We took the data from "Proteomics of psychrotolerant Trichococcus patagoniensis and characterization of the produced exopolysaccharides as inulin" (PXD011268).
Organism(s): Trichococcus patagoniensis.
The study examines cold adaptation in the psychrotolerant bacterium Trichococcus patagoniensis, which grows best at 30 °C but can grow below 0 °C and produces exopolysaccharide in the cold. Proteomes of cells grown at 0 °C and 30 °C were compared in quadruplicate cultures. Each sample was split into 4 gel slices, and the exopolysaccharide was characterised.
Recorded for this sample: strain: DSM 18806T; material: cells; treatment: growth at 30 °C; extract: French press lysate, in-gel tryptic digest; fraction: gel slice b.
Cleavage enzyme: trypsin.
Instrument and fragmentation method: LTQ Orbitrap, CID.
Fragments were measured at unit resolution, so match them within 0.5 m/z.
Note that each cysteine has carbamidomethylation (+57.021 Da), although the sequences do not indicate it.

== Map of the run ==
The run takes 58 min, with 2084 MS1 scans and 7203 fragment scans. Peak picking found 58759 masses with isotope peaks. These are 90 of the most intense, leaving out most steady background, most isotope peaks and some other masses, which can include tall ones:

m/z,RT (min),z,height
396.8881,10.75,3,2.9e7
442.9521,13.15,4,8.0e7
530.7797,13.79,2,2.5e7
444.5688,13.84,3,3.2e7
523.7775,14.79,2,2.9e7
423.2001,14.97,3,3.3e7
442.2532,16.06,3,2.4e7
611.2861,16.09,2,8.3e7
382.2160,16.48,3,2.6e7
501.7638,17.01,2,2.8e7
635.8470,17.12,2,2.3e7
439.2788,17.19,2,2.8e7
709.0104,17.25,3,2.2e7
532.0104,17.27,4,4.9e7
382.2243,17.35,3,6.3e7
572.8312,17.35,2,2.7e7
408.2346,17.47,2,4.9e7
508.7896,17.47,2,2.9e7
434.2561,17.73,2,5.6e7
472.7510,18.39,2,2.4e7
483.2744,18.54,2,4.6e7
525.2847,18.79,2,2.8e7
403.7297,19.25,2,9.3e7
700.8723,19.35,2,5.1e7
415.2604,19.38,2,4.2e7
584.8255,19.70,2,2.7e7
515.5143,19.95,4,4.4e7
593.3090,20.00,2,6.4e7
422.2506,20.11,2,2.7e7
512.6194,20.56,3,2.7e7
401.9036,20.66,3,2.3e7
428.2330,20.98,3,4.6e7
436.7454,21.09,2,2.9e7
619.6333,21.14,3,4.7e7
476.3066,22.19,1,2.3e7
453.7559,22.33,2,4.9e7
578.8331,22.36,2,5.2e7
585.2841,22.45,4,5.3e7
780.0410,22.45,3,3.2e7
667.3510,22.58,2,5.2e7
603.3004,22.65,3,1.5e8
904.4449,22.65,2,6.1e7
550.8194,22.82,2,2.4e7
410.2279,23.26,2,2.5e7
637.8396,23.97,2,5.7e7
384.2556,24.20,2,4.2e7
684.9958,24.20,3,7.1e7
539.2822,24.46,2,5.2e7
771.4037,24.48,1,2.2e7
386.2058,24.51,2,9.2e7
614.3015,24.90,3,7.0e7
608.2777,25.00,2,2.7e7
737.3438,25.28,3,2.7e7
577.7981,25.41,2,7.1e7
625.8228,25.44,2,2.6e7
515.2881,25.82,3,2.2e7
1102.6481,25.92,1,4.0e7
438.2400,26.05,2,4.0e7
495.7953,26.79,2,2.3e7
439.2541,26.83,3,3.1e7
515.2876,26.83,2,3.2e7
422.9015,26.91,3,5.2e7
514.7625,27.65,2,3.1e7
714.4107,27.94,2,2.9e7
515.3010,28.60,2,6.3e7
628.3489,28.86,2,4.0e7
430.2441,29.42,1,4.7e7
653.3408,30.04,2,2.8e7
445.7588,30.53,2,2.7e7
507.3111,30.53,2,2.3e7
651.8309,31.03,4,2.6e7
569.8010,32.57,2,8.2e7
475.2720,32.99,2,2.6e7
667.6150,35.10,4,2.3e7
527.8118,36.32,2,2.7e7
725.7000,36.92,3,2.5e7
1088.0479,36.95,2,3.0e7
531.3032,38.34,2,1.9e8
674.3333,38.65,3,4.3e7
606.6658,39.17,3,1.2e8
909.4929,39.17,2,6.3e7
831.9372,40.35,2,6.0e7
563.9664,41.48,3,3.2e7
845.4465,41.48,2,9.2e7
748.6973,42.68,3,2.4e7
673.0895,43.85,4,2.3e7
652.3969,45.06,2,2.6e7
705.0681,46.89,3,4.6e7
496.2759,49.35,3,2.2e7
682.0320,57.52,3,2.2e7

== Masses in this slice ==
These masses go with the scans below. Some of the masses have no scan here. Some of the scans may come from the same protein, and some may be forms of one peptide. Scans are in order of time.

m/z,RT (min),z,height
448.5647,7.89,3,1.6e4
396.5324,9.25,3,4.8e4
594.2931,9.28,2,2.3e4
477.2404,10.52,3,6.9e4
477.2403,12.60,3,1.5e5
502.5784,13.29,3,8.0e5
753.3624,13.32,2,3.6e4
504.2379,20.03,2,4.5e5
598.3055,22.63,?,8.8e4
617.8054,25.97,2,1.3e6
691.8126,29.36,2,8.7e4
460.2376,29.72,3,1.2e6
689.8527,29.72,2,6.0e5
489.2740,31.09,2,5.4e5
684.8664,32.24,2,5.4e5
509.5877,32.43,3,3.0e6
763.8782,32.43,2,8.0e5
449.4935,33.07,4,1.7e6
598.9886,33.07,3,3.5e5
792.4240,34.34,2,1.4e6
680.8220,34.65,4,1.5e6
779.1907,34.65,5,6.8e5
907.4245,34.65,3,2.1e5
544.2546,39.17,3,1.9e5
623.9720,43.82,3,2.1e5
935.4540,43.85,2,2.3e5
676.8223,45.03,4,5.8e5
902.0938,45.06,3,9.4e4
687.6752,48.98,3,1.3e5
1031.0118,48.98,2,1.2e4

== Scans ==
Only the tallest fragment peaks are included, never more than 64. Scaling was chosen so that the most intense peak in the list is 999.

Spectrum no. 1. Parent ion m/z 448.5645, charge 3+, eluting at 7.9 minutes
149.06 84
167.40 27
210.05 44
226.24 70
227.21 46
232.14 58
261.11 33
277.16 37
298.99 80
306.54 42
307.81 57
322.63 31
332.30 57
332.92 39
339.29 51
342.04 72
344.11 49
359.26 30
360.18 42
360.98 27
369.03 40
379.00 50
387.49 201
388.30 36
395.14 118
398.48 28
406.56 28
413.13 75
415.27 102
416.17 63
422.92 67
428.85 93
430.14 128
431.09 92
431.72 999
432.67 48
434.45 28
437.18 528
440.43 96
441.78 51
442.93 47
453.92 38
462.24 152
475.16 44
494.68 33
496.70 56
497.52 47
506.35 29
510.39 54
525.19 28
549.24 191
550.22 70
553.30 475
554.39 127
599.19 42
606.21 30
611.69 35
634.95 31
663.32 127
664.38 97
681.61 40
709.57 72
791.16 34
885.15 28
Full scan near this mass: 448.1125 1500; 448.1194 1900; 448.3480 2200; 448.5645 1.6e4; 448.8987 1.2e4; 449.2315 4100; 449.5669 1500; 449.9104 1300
Ions assigned:
232.14,y2 +GR
395.14,y3 +Y
553.30,y5 +GT
441.78,y8(2+) +SNK
462.24,b4
549.24,b5 +S
663.32,b6 +N
387.49,b7-18(2+)
550.22,b5 13C
554.39,y5 13C
Top candidate: RAAYSNKGTYGR, probability 99%

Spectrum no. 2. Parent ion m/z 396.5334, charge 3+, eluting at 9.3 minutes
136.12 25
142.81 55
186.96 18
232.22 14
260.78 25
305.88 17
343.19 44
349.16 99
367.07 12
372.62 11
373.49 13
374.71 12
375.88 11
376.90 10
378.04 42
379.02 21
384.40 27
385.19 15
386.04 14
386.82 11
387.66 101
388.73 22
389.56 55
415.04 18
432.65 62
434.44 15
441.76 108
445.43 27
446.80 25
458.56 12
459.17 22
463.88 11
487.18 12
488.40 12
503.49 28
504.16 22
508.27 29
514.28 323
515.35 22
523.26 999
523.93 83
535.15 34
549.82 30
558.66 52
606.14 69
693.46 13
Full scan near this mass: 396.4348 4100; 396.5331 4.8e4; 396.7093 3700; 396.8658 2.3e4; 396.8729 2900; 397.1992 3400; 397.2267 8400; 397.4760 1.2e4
Ions assigned:
441.76,y8(2+)
523.26,y9(2+) +Y
349.16,y9(3+)
514.28,y9-18(2+)
136.12,immonium Y
Top candidate: AAYSNKGTYGR, probability 85%; another sequence or form, probability 15%

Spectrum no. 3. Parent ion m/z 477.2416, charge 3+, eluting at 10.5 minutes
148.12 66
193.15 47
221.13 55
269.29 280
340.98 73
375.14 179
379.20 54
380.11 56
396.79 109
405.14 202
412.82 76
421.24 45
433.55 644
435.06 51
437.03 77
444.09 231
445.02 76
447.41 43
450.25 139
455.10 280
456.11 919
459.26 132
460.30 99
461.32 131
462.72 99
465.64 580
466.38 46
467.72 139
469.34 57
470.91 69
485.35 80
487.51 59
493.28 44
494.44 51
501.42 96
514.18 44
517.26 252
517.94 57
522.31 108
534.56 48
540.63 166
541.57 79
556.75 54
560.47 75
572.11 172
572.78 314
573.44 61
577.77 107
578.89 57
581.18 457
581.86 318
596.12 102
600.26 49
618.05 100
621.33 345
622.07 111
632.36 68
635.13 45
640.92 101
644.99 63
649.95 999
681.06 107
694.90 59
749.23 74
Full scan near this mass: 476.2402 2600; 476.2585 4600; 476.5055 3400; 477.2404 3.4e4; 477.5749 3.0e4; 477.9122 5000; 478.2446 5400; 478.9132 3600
Ions assigned:
522.31,y4
621.33,y5 +V
444.09,y7(2+) +HK
517.26,y8(2+) +F
581.18,y9(2+) +Q
649.95,y10(2+) +H
433.55,y10(3+)
269.29,b2 +MH
405.14,b6(2+)
455.10,b7(2+) +V
640.92,y10-18(2+)
379.20,b3-18
380.11,b3-17
375.14,y6(2+) or y3-18
Top candidate: MHQFHKVEM[Oxidation]VK, probability 99%

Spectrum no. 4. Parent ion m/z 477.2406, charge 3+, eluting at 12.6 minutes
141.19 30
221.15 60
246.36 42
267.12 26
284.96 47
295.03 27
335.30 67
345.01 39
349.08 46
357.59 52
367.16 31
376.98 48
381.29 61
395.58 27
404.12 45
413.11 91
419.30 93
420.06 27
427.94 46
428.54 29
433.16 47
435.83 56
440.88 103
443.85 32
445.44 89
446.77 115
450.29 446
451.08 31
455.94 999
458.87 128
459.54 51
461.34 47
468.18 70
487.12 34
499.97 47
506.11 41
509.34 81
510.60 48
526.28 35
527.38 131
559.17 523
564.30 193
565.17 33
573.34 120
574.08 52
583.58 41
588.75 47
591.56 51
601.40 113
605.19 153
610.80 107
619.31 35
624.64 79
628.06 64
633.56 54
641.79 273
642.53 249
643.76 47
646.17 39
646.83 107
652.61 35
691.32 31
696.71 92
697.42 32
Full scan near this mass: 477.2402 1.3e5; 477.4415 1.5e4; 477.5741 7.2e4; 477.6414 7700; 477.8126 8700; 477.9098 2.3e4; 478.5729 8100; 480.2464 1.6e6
Ions assigned:
605.19,y5
509.34,y8(2+) +FHK
573.34,y9(2+) +Q
641.79,y10(2+) +H
413.11,b3 +M[Oxidation]HQ
697.42,b5 +FH
527.38,b8(2+) +KVE
642.53,b10(2+) +MV
564.30,y9-18(2+)
Top candidate: M[Oxidation]HQFHKVEMVK, probability 99%

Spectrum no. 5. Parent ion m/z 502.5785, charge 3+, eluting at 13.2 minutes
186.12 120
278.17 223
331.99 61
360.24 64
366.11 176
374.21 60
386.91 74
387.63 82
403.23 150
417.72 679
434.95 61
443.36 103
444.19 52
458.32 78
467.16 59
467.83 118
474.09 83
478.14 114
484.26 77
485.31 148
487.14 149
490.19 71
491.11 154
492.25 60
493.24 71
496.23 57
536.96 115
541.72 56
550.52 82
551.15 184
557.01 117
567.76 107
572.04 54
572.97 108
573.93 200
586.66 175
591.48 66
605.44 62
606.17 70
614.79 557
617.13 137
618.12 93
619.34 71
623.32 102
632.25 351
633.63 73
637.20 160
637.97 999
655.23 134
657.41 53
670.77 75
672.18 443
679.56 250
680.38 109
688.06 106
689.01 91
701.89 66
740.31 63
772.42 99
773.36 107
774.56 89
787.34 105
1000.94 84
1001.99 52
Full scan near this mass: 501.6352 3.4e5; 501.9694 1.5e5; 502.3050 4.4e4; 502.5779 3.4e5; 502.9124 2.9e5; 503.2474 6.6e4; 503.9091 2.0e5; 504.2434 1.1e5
Ions assigned:
278.17,y2 +MK
478.14,y4 +AE
360.24,y6(2+) +KI
417.72,y7(2+) +D
567.76,y10(2+) +NAD
632.25,y11(2+) +E
557.01,b5
672.18,b6 +D
787.34,b7 +D
550.52,b10(2+) +KIA
614.79,b11(2+) +E
623.32,y11-18(2+)
Top candidate: NKENADDKIAEMK, probability 99%

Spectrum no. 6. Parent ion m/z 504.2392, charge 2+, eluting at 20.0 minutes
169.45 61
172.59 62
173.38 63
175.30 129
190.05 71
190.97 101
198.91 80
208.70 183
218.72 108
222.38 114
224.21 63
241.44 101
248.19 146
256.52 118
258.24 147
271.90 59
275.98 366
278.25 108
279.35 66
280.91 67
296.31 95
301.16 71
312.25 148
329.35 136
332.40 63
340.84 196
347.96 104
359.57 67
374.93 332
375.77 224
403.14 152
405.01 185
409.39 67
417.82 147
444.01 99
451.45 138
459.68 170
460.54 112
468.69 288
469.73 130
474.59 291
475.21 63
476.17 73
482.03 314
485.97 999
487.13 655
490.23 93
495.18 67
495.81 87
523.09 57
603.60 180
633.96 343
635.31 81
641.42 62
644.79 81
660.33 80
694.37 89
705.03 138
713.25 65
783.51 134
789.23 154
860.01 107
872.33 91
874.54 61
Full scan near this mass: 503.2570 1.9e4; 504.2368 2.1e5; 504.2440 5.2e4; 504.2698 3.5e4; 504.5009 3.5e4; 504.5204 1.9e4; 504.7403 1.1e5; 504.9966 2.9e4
Ions assigned:
175.30,y1 +R
660.33,y5
789.23,y6 +E
347.96,b3 +FAE
190.97,a2
495.18,parent-18(2+)
Top candidate: FAENQGWR, probability 90%

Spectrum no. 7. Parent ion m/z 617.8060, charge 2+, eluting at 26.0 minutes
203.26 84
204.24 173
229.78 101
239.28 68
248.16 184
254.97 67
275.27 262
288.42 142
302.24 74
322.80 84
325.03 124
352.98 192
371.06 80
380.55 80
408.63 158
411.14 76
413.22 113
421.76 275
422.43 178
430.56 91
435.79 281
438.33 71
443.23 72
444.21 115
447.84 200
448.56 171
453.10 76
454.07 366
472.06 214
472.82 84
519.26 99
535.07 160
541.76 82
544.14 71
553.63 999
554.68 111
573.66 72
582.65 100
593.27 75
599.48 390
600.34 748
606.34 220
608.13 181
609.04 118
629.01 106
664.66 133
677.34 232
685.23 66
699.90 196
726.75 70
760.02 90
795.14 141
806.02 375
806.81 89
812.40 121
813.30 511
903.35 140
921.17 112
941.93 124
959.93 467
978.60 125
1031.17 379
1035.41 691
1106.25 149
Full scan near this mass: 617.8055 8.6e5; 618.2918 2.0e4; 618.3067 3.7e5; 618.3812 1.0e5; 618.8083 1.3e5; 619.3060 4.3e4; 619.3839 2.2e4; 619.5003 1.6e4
Ions assigned:
204.24,y2 +GK
275.27,y3 +A
535.07,y5 +LF
606.34,y6 +A
677.34,y7 +A
806.02,y8 +E
921.17,y9 +D
978.60,y10 +G
1035.41,y11 +G
1106.25,y12 +A
553.63,y12(2+)
629.01,b8
813.30,b10 +AL
1031.17,b12 +FA
903.35,y9-18
239.28,b4-18
411.14,b6-18
795.14,b10-18
Top candidate: GAAGGDEAALFAGK, probability 99%

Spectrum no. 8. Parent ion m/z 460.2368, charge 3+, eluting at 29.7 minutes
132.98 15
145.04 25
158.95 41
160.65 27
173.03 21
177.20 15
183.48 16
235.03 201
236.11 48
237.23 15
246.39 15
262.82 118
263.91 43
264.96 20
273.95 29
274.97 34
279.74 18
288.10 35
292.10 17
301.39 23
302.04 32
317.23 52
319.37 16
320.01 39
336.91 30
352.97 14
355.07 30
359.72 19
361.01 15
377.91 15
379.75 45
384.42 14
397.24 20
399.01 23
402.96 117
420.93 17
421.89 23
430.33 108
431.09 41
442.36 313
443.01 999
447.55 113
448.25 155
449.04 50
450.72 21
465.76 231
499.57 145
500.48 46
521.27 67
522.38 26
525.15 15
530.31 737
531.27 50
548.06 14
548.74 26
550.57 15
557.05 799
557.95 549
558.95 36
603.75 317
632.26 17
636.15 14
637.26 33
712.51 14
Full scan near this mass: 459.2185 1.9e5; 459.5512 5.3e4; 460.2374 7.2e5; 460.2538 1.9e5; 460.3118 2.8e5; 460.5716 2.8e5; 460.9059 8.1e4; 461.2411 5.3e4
Ions assigned:
317.23,y3 +AAR
379.75,y7(2+)
465.76,y9(2+) +AT
530.31,y10(2+) +E
603.75,y11(2+) +F
402.96,y11(3+)
173.03,b2 +DG
320.01,b3 +F
145.04,a2
430.33,y4 or y8(2+)
Top candidate: DGFEATAEKLAAR, probability 99%

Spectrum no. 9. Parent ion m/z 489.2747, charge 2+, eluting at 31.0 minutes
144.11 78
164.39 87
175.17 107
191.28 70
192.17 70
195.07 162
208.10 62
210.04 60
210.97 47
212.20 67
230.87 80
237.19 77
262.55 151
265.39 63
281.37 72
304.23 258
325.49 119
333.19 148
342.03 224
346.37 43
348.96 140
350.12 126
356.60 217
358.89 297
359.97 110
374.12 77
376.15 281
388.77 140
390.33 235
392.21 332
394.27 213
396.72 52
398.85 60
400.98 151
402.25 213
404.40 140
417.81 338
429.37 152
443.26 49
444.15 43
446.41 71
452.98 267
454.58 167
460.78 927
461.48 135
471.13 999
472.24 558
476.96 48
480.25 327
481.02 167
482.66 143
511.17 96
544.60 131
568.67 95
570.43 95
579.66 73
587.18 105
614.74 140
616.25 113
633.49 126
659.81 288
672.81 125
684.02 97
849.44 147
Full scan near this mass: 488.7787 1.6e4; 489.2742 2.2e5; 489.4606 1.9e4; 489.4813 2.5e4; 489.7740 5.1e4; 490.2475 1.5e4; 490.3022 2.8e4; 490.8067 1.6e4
Ions assigned: -
Top candidate: unidentified

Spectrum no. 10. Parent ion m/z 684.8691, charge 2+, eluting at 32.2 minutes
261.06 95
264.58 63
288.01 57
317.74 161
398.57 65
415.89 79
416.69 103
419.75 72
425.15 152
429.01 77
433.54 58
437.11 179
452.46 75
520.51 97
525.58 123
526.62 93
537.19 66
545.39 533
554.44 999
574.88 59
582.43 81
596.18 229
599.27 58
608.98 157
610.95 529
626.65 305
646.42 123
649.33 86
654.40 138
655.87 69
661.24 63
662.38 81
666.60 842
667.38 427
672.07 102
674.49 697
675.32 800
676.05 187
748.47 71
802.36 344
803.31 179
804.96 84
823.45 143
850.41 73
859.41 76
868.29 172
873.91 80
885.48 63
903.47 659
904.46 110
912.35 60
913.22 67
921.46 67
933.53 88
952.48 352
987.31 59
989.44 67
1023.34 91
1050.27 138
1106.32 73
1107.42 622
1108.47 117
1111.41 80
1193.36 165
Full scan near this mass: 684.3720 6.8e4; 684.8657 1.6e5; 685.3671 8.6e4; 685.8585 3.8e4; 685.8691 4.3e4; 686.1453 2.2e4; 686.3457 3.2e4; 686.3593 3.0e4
Ions assigned:
288.01,y2 +LR
545.39,y5 +EAG
674.49,y6 +E
802.36,y7 +K
903.47,y8 +T
452.46,y8(2+)
1050.27,y9 +F
1107.42,y10 +G
554.44,y10(2+)
610.95,y11(2+) +L
261.06,b2 +FL
823.45,b7
952.48,b8 +E
1023.34,b9 +A
1193.36,b11 +GL
885.48,y8-18
437.11,a4
675.32,parent-18(2+)
803.31,y7 13C
904.46,y8 13C
1108.47,y10 13C
Top candidate: FLGFTKEEAGLR via the M+1 peak, probability 99%

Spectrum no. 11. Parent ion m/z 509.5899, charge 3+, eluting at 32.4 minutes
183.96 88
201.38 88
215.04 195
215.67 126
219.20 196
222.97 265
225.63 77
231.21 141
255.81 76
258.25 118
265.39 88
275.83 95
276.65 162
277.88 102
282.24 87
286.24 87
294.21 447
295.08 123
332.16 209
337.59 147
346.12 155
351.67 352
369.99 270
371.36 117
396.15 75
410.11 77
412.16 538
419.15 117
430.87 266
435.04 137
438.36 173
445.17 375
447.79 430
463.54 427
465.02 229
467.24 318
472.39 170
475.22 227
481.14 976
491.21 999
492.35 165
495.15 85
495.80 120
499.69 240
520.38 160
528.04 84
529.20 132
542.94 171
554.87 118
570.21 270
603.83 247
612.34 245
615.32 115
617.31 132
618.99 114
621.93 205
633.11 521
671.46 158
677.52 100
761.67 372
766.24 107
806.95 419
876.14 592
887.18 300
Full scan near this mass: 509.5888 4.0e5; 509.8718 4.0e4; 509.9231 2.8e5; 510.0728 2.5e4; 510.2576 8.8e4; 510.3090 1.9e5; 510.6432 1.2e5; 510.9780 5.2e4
Ions assigned:
419.15,y3 +DER
633.11,y5 +LT
766.24,b6
447.79,b7(2+) +Q
554.87,b9(2+) +LT
612.34,b10(2+) +D
615.32,y5-18
258.25,b2-18
520.38,y4 or b4
Top candidate: FKEDVFQLTDER, probability 98%

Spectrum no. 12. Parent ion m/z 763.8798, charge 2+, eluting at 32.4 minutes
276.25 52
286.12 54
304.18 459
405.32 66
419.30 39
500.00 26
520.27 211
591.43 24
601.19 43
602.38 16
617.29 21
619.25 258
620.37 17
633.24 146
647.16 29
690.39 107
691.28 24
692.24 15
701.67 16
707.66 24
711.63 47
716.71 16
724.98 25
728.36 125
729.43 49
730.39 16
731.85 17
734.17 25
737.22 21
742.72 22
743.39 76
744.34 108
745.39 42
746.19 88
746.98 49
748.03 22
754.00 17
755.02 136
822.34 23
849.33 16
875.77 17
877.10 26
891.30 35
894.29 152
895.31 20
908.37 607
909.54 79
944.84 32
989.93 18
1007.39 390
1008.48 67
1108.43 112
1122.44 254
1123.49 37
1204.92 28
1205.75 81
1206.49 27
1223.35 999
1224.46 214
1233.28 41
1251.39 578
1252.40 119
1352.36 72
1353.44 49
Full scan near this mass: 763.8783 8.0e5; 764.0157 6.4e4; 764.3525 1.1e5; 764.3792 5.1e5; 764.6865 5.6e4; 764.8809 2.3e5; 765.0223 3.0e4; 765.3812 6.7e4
Ions assigned:
304.18,y2 +ER
419.30,y3 +D
633.24,y5 +LT
908.37,y7 +FQ
1007.39,y8 +V
1122.44,y9 +D
1251.39,y10 +E
690.39,y11(2+) +K
276.25,b2 +FK
619.25,b5 +EDV
894.29,b7 +FQ
1108.43,b9 +LT
1223.35,b10 +D
1352.36,b11 +E
286.12,y2-18
743.39,y6-18
744.34,y6-17
891.30,y7-17
601.19,b5-18
1206.49,b10-17
520.27,y4 or b4
755.02,parent-18(2+)
620.37,b5 13C
745.39,y6-17 13C
895.31,b7 13C
909.54,y7 13C
1008.48,y8 13C
1123.49,y9 13C
1224.46,b10 13C
1252.40,y10 13C
1353.44,b11 13C
Top candidate: FKEDVFQLTDER, probability 99%

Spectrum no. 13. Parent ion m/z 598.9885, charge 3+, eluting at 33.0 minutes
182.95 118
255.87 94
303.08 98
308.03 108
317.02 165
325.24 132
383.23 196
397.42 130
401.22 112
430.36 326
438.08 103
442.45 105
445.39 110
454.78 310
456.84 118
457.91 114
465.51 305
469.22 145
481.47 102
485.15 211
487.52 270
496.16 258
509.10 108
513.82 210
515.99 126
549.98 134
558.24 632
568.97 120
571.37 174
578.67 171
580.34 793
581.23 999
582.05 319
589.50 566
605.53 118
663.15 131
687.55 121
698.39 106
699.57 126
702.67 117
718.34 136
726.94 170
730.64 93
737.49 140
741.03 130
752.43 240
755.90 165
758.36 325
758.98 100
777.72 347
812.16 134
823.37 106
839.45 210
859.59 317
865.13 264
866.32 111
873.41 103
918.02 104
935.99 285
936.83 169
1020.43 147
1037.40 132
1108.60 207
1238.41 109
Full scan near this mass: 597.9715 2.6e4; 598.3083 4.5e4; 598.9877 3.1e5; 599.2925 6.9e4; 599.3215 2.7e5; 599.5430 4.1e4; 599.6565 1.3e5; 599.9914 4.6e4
Ions assigned:
430.36,y4
558.24,y5 +K
687.55,y6 +E
758.36,y7 +A
859.59,y8 +T
465.51,y9(2+) +A
589.50,b5
469.22,b8(2+) +FEA
1037.40,b9 +T
1108.60,b10 +A
571.37,b5-18
718.34,b6-18
Top candidate: FLRDGFEATAEKLAAR, probability 99%

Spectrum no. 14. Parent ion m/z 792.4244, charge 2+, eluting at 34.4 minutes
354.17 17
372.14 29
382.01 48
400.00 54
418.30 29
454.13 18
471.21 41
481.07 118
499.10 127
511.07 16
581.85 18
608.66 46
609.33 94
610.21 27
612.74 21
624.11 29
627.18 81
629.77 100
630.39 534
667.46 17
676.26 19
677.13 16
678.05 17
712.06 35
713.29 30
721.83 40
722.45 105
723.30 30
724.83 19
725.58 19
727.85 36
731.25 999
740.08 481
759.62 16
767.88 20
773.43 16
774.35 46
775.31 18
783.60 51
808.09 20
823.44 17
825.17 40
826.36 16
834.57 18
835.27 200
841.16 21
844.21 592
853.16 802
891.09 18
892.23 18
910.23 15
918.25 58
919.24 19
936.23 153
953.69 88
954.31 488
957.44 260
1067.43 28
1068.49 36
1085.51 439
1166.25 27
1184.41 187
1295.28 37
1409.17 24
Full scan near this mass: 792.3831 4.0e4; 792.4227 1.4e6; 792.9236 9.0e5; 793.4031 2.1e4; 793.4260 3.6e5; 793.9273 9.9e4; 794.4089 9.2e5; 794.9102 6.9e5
Ions assigned:
630.39,y5
731.25,y6 +T
844.21,y7 +I
957.44,y8 +I
1085.51,y9 +Q
1184.41,y10 +V
499.10,b6
627.18,b7 +Q
740.08,b8 +I
853.16,b9 +I
954.31,b10 +T
1067.43,y9-18
1068.49,y9-17
382.01,b5-18
481.07,b6-18
609.33,b7-18
722.45,b8-18
835.27,b9-18
936.23,b10-18
372.14,a5
471.21,a6
Top candidate: TGAGLVQIITPDENR, probability 99%

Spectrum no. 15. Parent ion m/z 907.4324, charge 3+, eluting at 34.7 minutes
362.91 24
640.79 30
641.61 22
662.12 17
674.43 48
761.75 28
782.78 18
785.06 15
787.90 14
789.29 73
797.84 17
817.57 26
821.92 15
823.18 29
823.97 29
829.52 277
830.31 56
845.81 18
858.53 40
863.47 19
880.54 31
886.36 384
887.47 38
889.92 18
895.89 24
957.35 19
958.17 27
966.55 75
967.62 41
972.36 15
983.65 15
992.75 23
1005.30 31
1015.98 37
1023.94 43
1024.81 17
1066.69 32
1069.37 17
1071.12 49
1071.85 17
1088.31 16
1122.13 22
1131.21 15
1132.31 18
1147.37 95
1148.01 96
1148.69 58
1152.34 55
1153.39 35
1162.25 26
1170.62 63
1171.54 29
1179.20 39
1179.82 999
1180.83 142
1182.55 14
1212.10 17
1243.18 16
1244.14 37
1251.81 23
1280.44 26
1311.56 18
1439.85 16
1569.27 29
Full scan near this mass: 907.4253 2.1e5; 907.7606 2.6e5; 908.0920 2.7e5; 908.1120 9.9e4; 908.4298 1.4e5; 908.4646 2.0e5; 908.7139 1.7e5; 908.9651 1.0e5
Ions assigned:
674.43,y6
789.29,y7 +D
1005.30,y9 +TD
1152.34,y10 +M[Oxidation]
1280.44,y11 +K
640.79,y11(2+)
761.75,y13(2+) +LE
1015.98,y17(2+)
1066.69,y18(2+) +T
1179.82,y20(2+) +PE
829.52,y21(3+) +K
362.91,b3 +FSK
1311.56,b11
966.55,b16(2+)
1023.94,b17(2+) +D
886.36,y8-18
887.47,y8-18 13C
1153.39,y10 13C
Top candidate: FSKPETSYEELEKM[Oxidation]TDDAESVLR, probability 99%

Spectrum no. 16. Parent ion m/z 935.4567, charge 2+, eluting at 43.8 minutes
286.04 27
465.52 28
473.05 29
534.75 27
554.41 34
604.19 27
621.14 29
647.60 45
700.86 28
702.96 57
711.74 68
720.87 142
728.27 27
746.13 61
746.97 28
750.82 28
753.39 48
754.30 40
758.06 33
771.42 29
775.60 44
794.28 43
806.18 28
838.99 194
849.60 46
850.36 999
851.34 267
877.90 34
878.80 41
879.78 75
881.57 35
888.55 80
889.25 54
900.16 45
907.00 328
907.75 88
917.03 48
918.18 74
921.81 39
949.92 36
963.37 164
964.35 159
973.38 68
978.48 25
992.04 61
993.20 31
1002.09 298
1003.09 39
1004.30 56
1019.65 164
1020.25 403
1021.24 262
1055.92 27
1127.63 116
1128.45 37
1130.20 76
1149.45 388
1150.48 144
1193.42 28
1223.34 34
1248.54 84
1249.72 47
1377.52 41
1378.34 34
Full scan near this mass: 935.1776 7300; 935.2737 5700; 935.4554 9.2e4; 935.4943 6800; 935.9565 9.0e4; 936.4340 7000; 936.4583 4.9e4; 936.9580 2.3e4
Ions assigned:
753.39,y6
850.36,y7 +P
963.37,y8 +I
1149.45,y9 +W
1248.54,y10 +V
1377.52,y11 +E
907.00,b7
1020.25,b8 +I
604.19,b5-18
889.25,b7-18
851.34,y7 13C
1021.24,b8 13C
1150.48,y9 13C
1249.72,y10 13C
1378.34,y11 13C
Top candidate: TYDIEVWIPAQDTYR, probability 99%

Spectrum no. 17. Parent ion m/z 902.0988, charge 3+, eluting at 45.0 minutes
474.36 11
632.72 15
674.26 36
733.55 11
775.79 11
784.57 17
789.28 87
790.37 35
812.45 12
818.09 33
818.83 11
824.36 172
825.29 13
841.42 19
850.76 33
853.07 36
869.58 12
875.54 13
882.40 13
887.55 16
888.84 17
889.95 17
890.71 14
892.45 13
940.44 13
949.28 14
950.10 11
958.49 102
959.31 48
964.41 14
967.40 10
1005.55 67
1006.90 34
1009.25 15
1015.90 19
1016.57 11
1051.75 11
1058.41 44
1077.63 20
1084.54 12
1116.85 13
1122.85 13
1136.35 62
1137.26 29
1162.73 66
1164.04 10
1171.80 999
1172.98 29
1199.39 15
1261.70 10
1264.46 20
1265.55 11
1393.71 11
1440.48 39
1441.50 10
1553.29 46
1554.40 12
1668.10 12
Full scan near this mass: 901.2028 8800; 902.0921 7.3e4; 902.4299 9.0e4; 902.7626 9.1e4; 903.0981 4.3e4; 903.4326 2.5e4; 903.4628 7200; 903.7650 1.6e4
Against scan 15, this peptide measures about 16.00 Da lighter. The peaks in common include that scan's y6, y7 and y9. Shifted by that mass, divided by the ion's charge: scan 15's b16(2+) to 958.49, y10 to 1136.35, y11 to 1264.46, y18(2+) to 1058.41, y20(2+) to 1171.80.
Ions assigned:
674.26,y6
789.28,y7 +D
1005.55,y9 +TD
1136.35,y10 +M
1264.46,y11 +K
1058.41,y18(2+)
1171.80,y20(2+) +PE
824.36,y21(3+) +K
853.07,y22(3+) +S
1440.48,b12
850.76,b14(2+) +KM
958.49,b16(2+) +TD
1006.90,b17-18(2+)
790.37,y7 13C
1137.26,y10 13C
1265.55,y11 13C
1441.50,b12 13C
Top candidate: FSKPETSYEELEKMTDDAESVLR, probability 99%

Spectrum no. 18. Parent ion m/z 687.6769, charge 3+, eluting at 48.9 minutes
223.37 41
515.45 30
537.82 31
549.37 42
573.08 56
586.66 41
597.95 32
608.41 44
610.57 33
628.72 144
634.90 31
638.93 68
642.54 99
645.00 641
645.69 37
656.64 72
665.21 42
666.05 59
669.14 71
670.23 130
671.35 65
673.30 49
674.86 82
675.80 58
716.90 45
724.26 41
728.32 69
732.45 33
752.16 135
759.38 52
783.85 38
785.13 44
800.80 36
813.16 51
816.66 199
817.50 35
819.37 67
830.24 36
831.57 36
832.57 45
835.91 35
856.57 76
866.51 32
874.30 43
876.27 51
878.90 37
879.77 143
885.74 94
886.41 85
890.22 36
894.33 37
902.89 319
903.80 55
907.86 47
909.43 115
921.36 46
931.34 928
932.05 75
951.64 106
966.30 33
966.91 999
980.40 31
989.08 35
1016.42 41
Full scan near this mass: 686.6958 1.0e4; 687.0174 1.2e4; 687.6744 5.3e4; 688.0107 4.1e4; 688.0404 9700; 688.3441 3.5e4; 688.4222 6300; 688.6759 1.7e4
Ions assigned:
732.45,y6
716.90,y13(2+)
752.16,y14(2+) +A
816.66,y15(2+) +E
902.89,y17(2+) +GD
931.34,y18(2+) +G
966.91,y19(2+) +A
645.00,y19(3+)
Top candidate: GAAGGDEAALFAGKLFGMYSK, probability 99%

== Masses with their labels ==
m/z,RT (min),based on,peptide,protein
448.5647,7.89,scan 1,RAAYSNKGTYGR,nnrE
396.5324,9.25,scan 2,AAYSNKGTYGR,nnrE
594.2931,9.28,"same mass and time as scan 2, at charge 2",AAYSNKGTYGR,nnrE
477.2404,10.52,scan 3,MHQFHKVEM[Oxidation]VK,serS
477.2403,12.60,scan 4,M[Oxidation]HQFHKVEMVK,serS
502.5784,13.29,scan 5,NKENADDKIAEMK,serS
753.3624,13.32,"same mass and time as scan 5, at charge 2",NKENADDKIAEMK,serS
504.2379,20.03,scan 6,FAENQGWR,prfA
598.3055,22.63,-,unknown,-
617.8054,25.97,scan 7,GAAGGDEAALFAGK,prfA
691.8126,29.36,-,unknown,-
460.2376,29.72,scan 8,DGFEATAEKLAAR,serS
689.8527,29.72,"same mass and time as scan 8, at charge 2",DGFEATAEKLAAR,serS
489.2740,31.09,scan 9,unknown,-
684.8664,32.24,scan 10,FLGFTKEEAGLR via the M+1 peak,prfA
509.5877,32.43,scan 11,FKEDVFQLTDER,serS
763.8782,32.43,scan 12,FKEDVFQLTDER,serS
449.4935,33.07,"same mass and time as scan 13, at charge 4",FLRDGFEATAEKLAAR,serS
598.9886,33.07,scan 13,FLRDGFEATAEKLAAR,serS
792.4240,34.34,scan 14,TGAGLVQIITPDENR,nnrE
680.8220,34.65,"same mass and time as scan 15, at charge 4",FSKPETSYEELEKM[Oxidation]TDDAESVLR,serS
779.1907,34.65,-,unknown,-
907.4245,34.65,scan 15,FSKPETSYEELEKM[Oxidation]TDDAESVLR,serS
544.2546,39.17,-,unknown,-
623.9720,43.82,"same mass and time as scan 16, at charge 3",TYDIEVWIPAQDTYR,serS
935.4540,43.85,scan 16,TYDIEVWIPAQDTYR,serS
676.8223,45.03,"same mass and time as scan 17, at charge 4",FSKPETSYEELEKMTDDAESVLR,serS
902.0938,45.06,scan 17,FSKPETSYEELEKMTDDAESVLR,serS
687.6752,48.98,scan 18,GAAGGDEAALFAGKLFGMYSK,prfA
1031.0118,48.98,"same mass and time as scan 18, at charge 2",GAAGGDEAALFAGKLFGMYSK,prfA

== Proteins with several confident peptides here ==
- Scans 1, 2 and 14: 3 peptides of Bifunctional NAD(P)H-hydrate repair enzyme (nnrE, A0A2T5IPM2). These scans cover residues 233-244 and 268-282 of its 515 residues.
- Scans 3, 4, 5, 8, 11, 12, 13, 15, 16 and 17: 7 peptides of Serine--tRNA ligase (serS, A0A2T5IIC9). These scans cover residues 6-21, 65-77, 214-225, 279-312 and 335-349 of its 433 residues.
- Scans 6, 7, 10 and 18: 4 peptides of Peptide chain release factor 1 (prfA, A0A2T5IN49). These scans cover residues 31-42 and 116-144 of its 359 residues.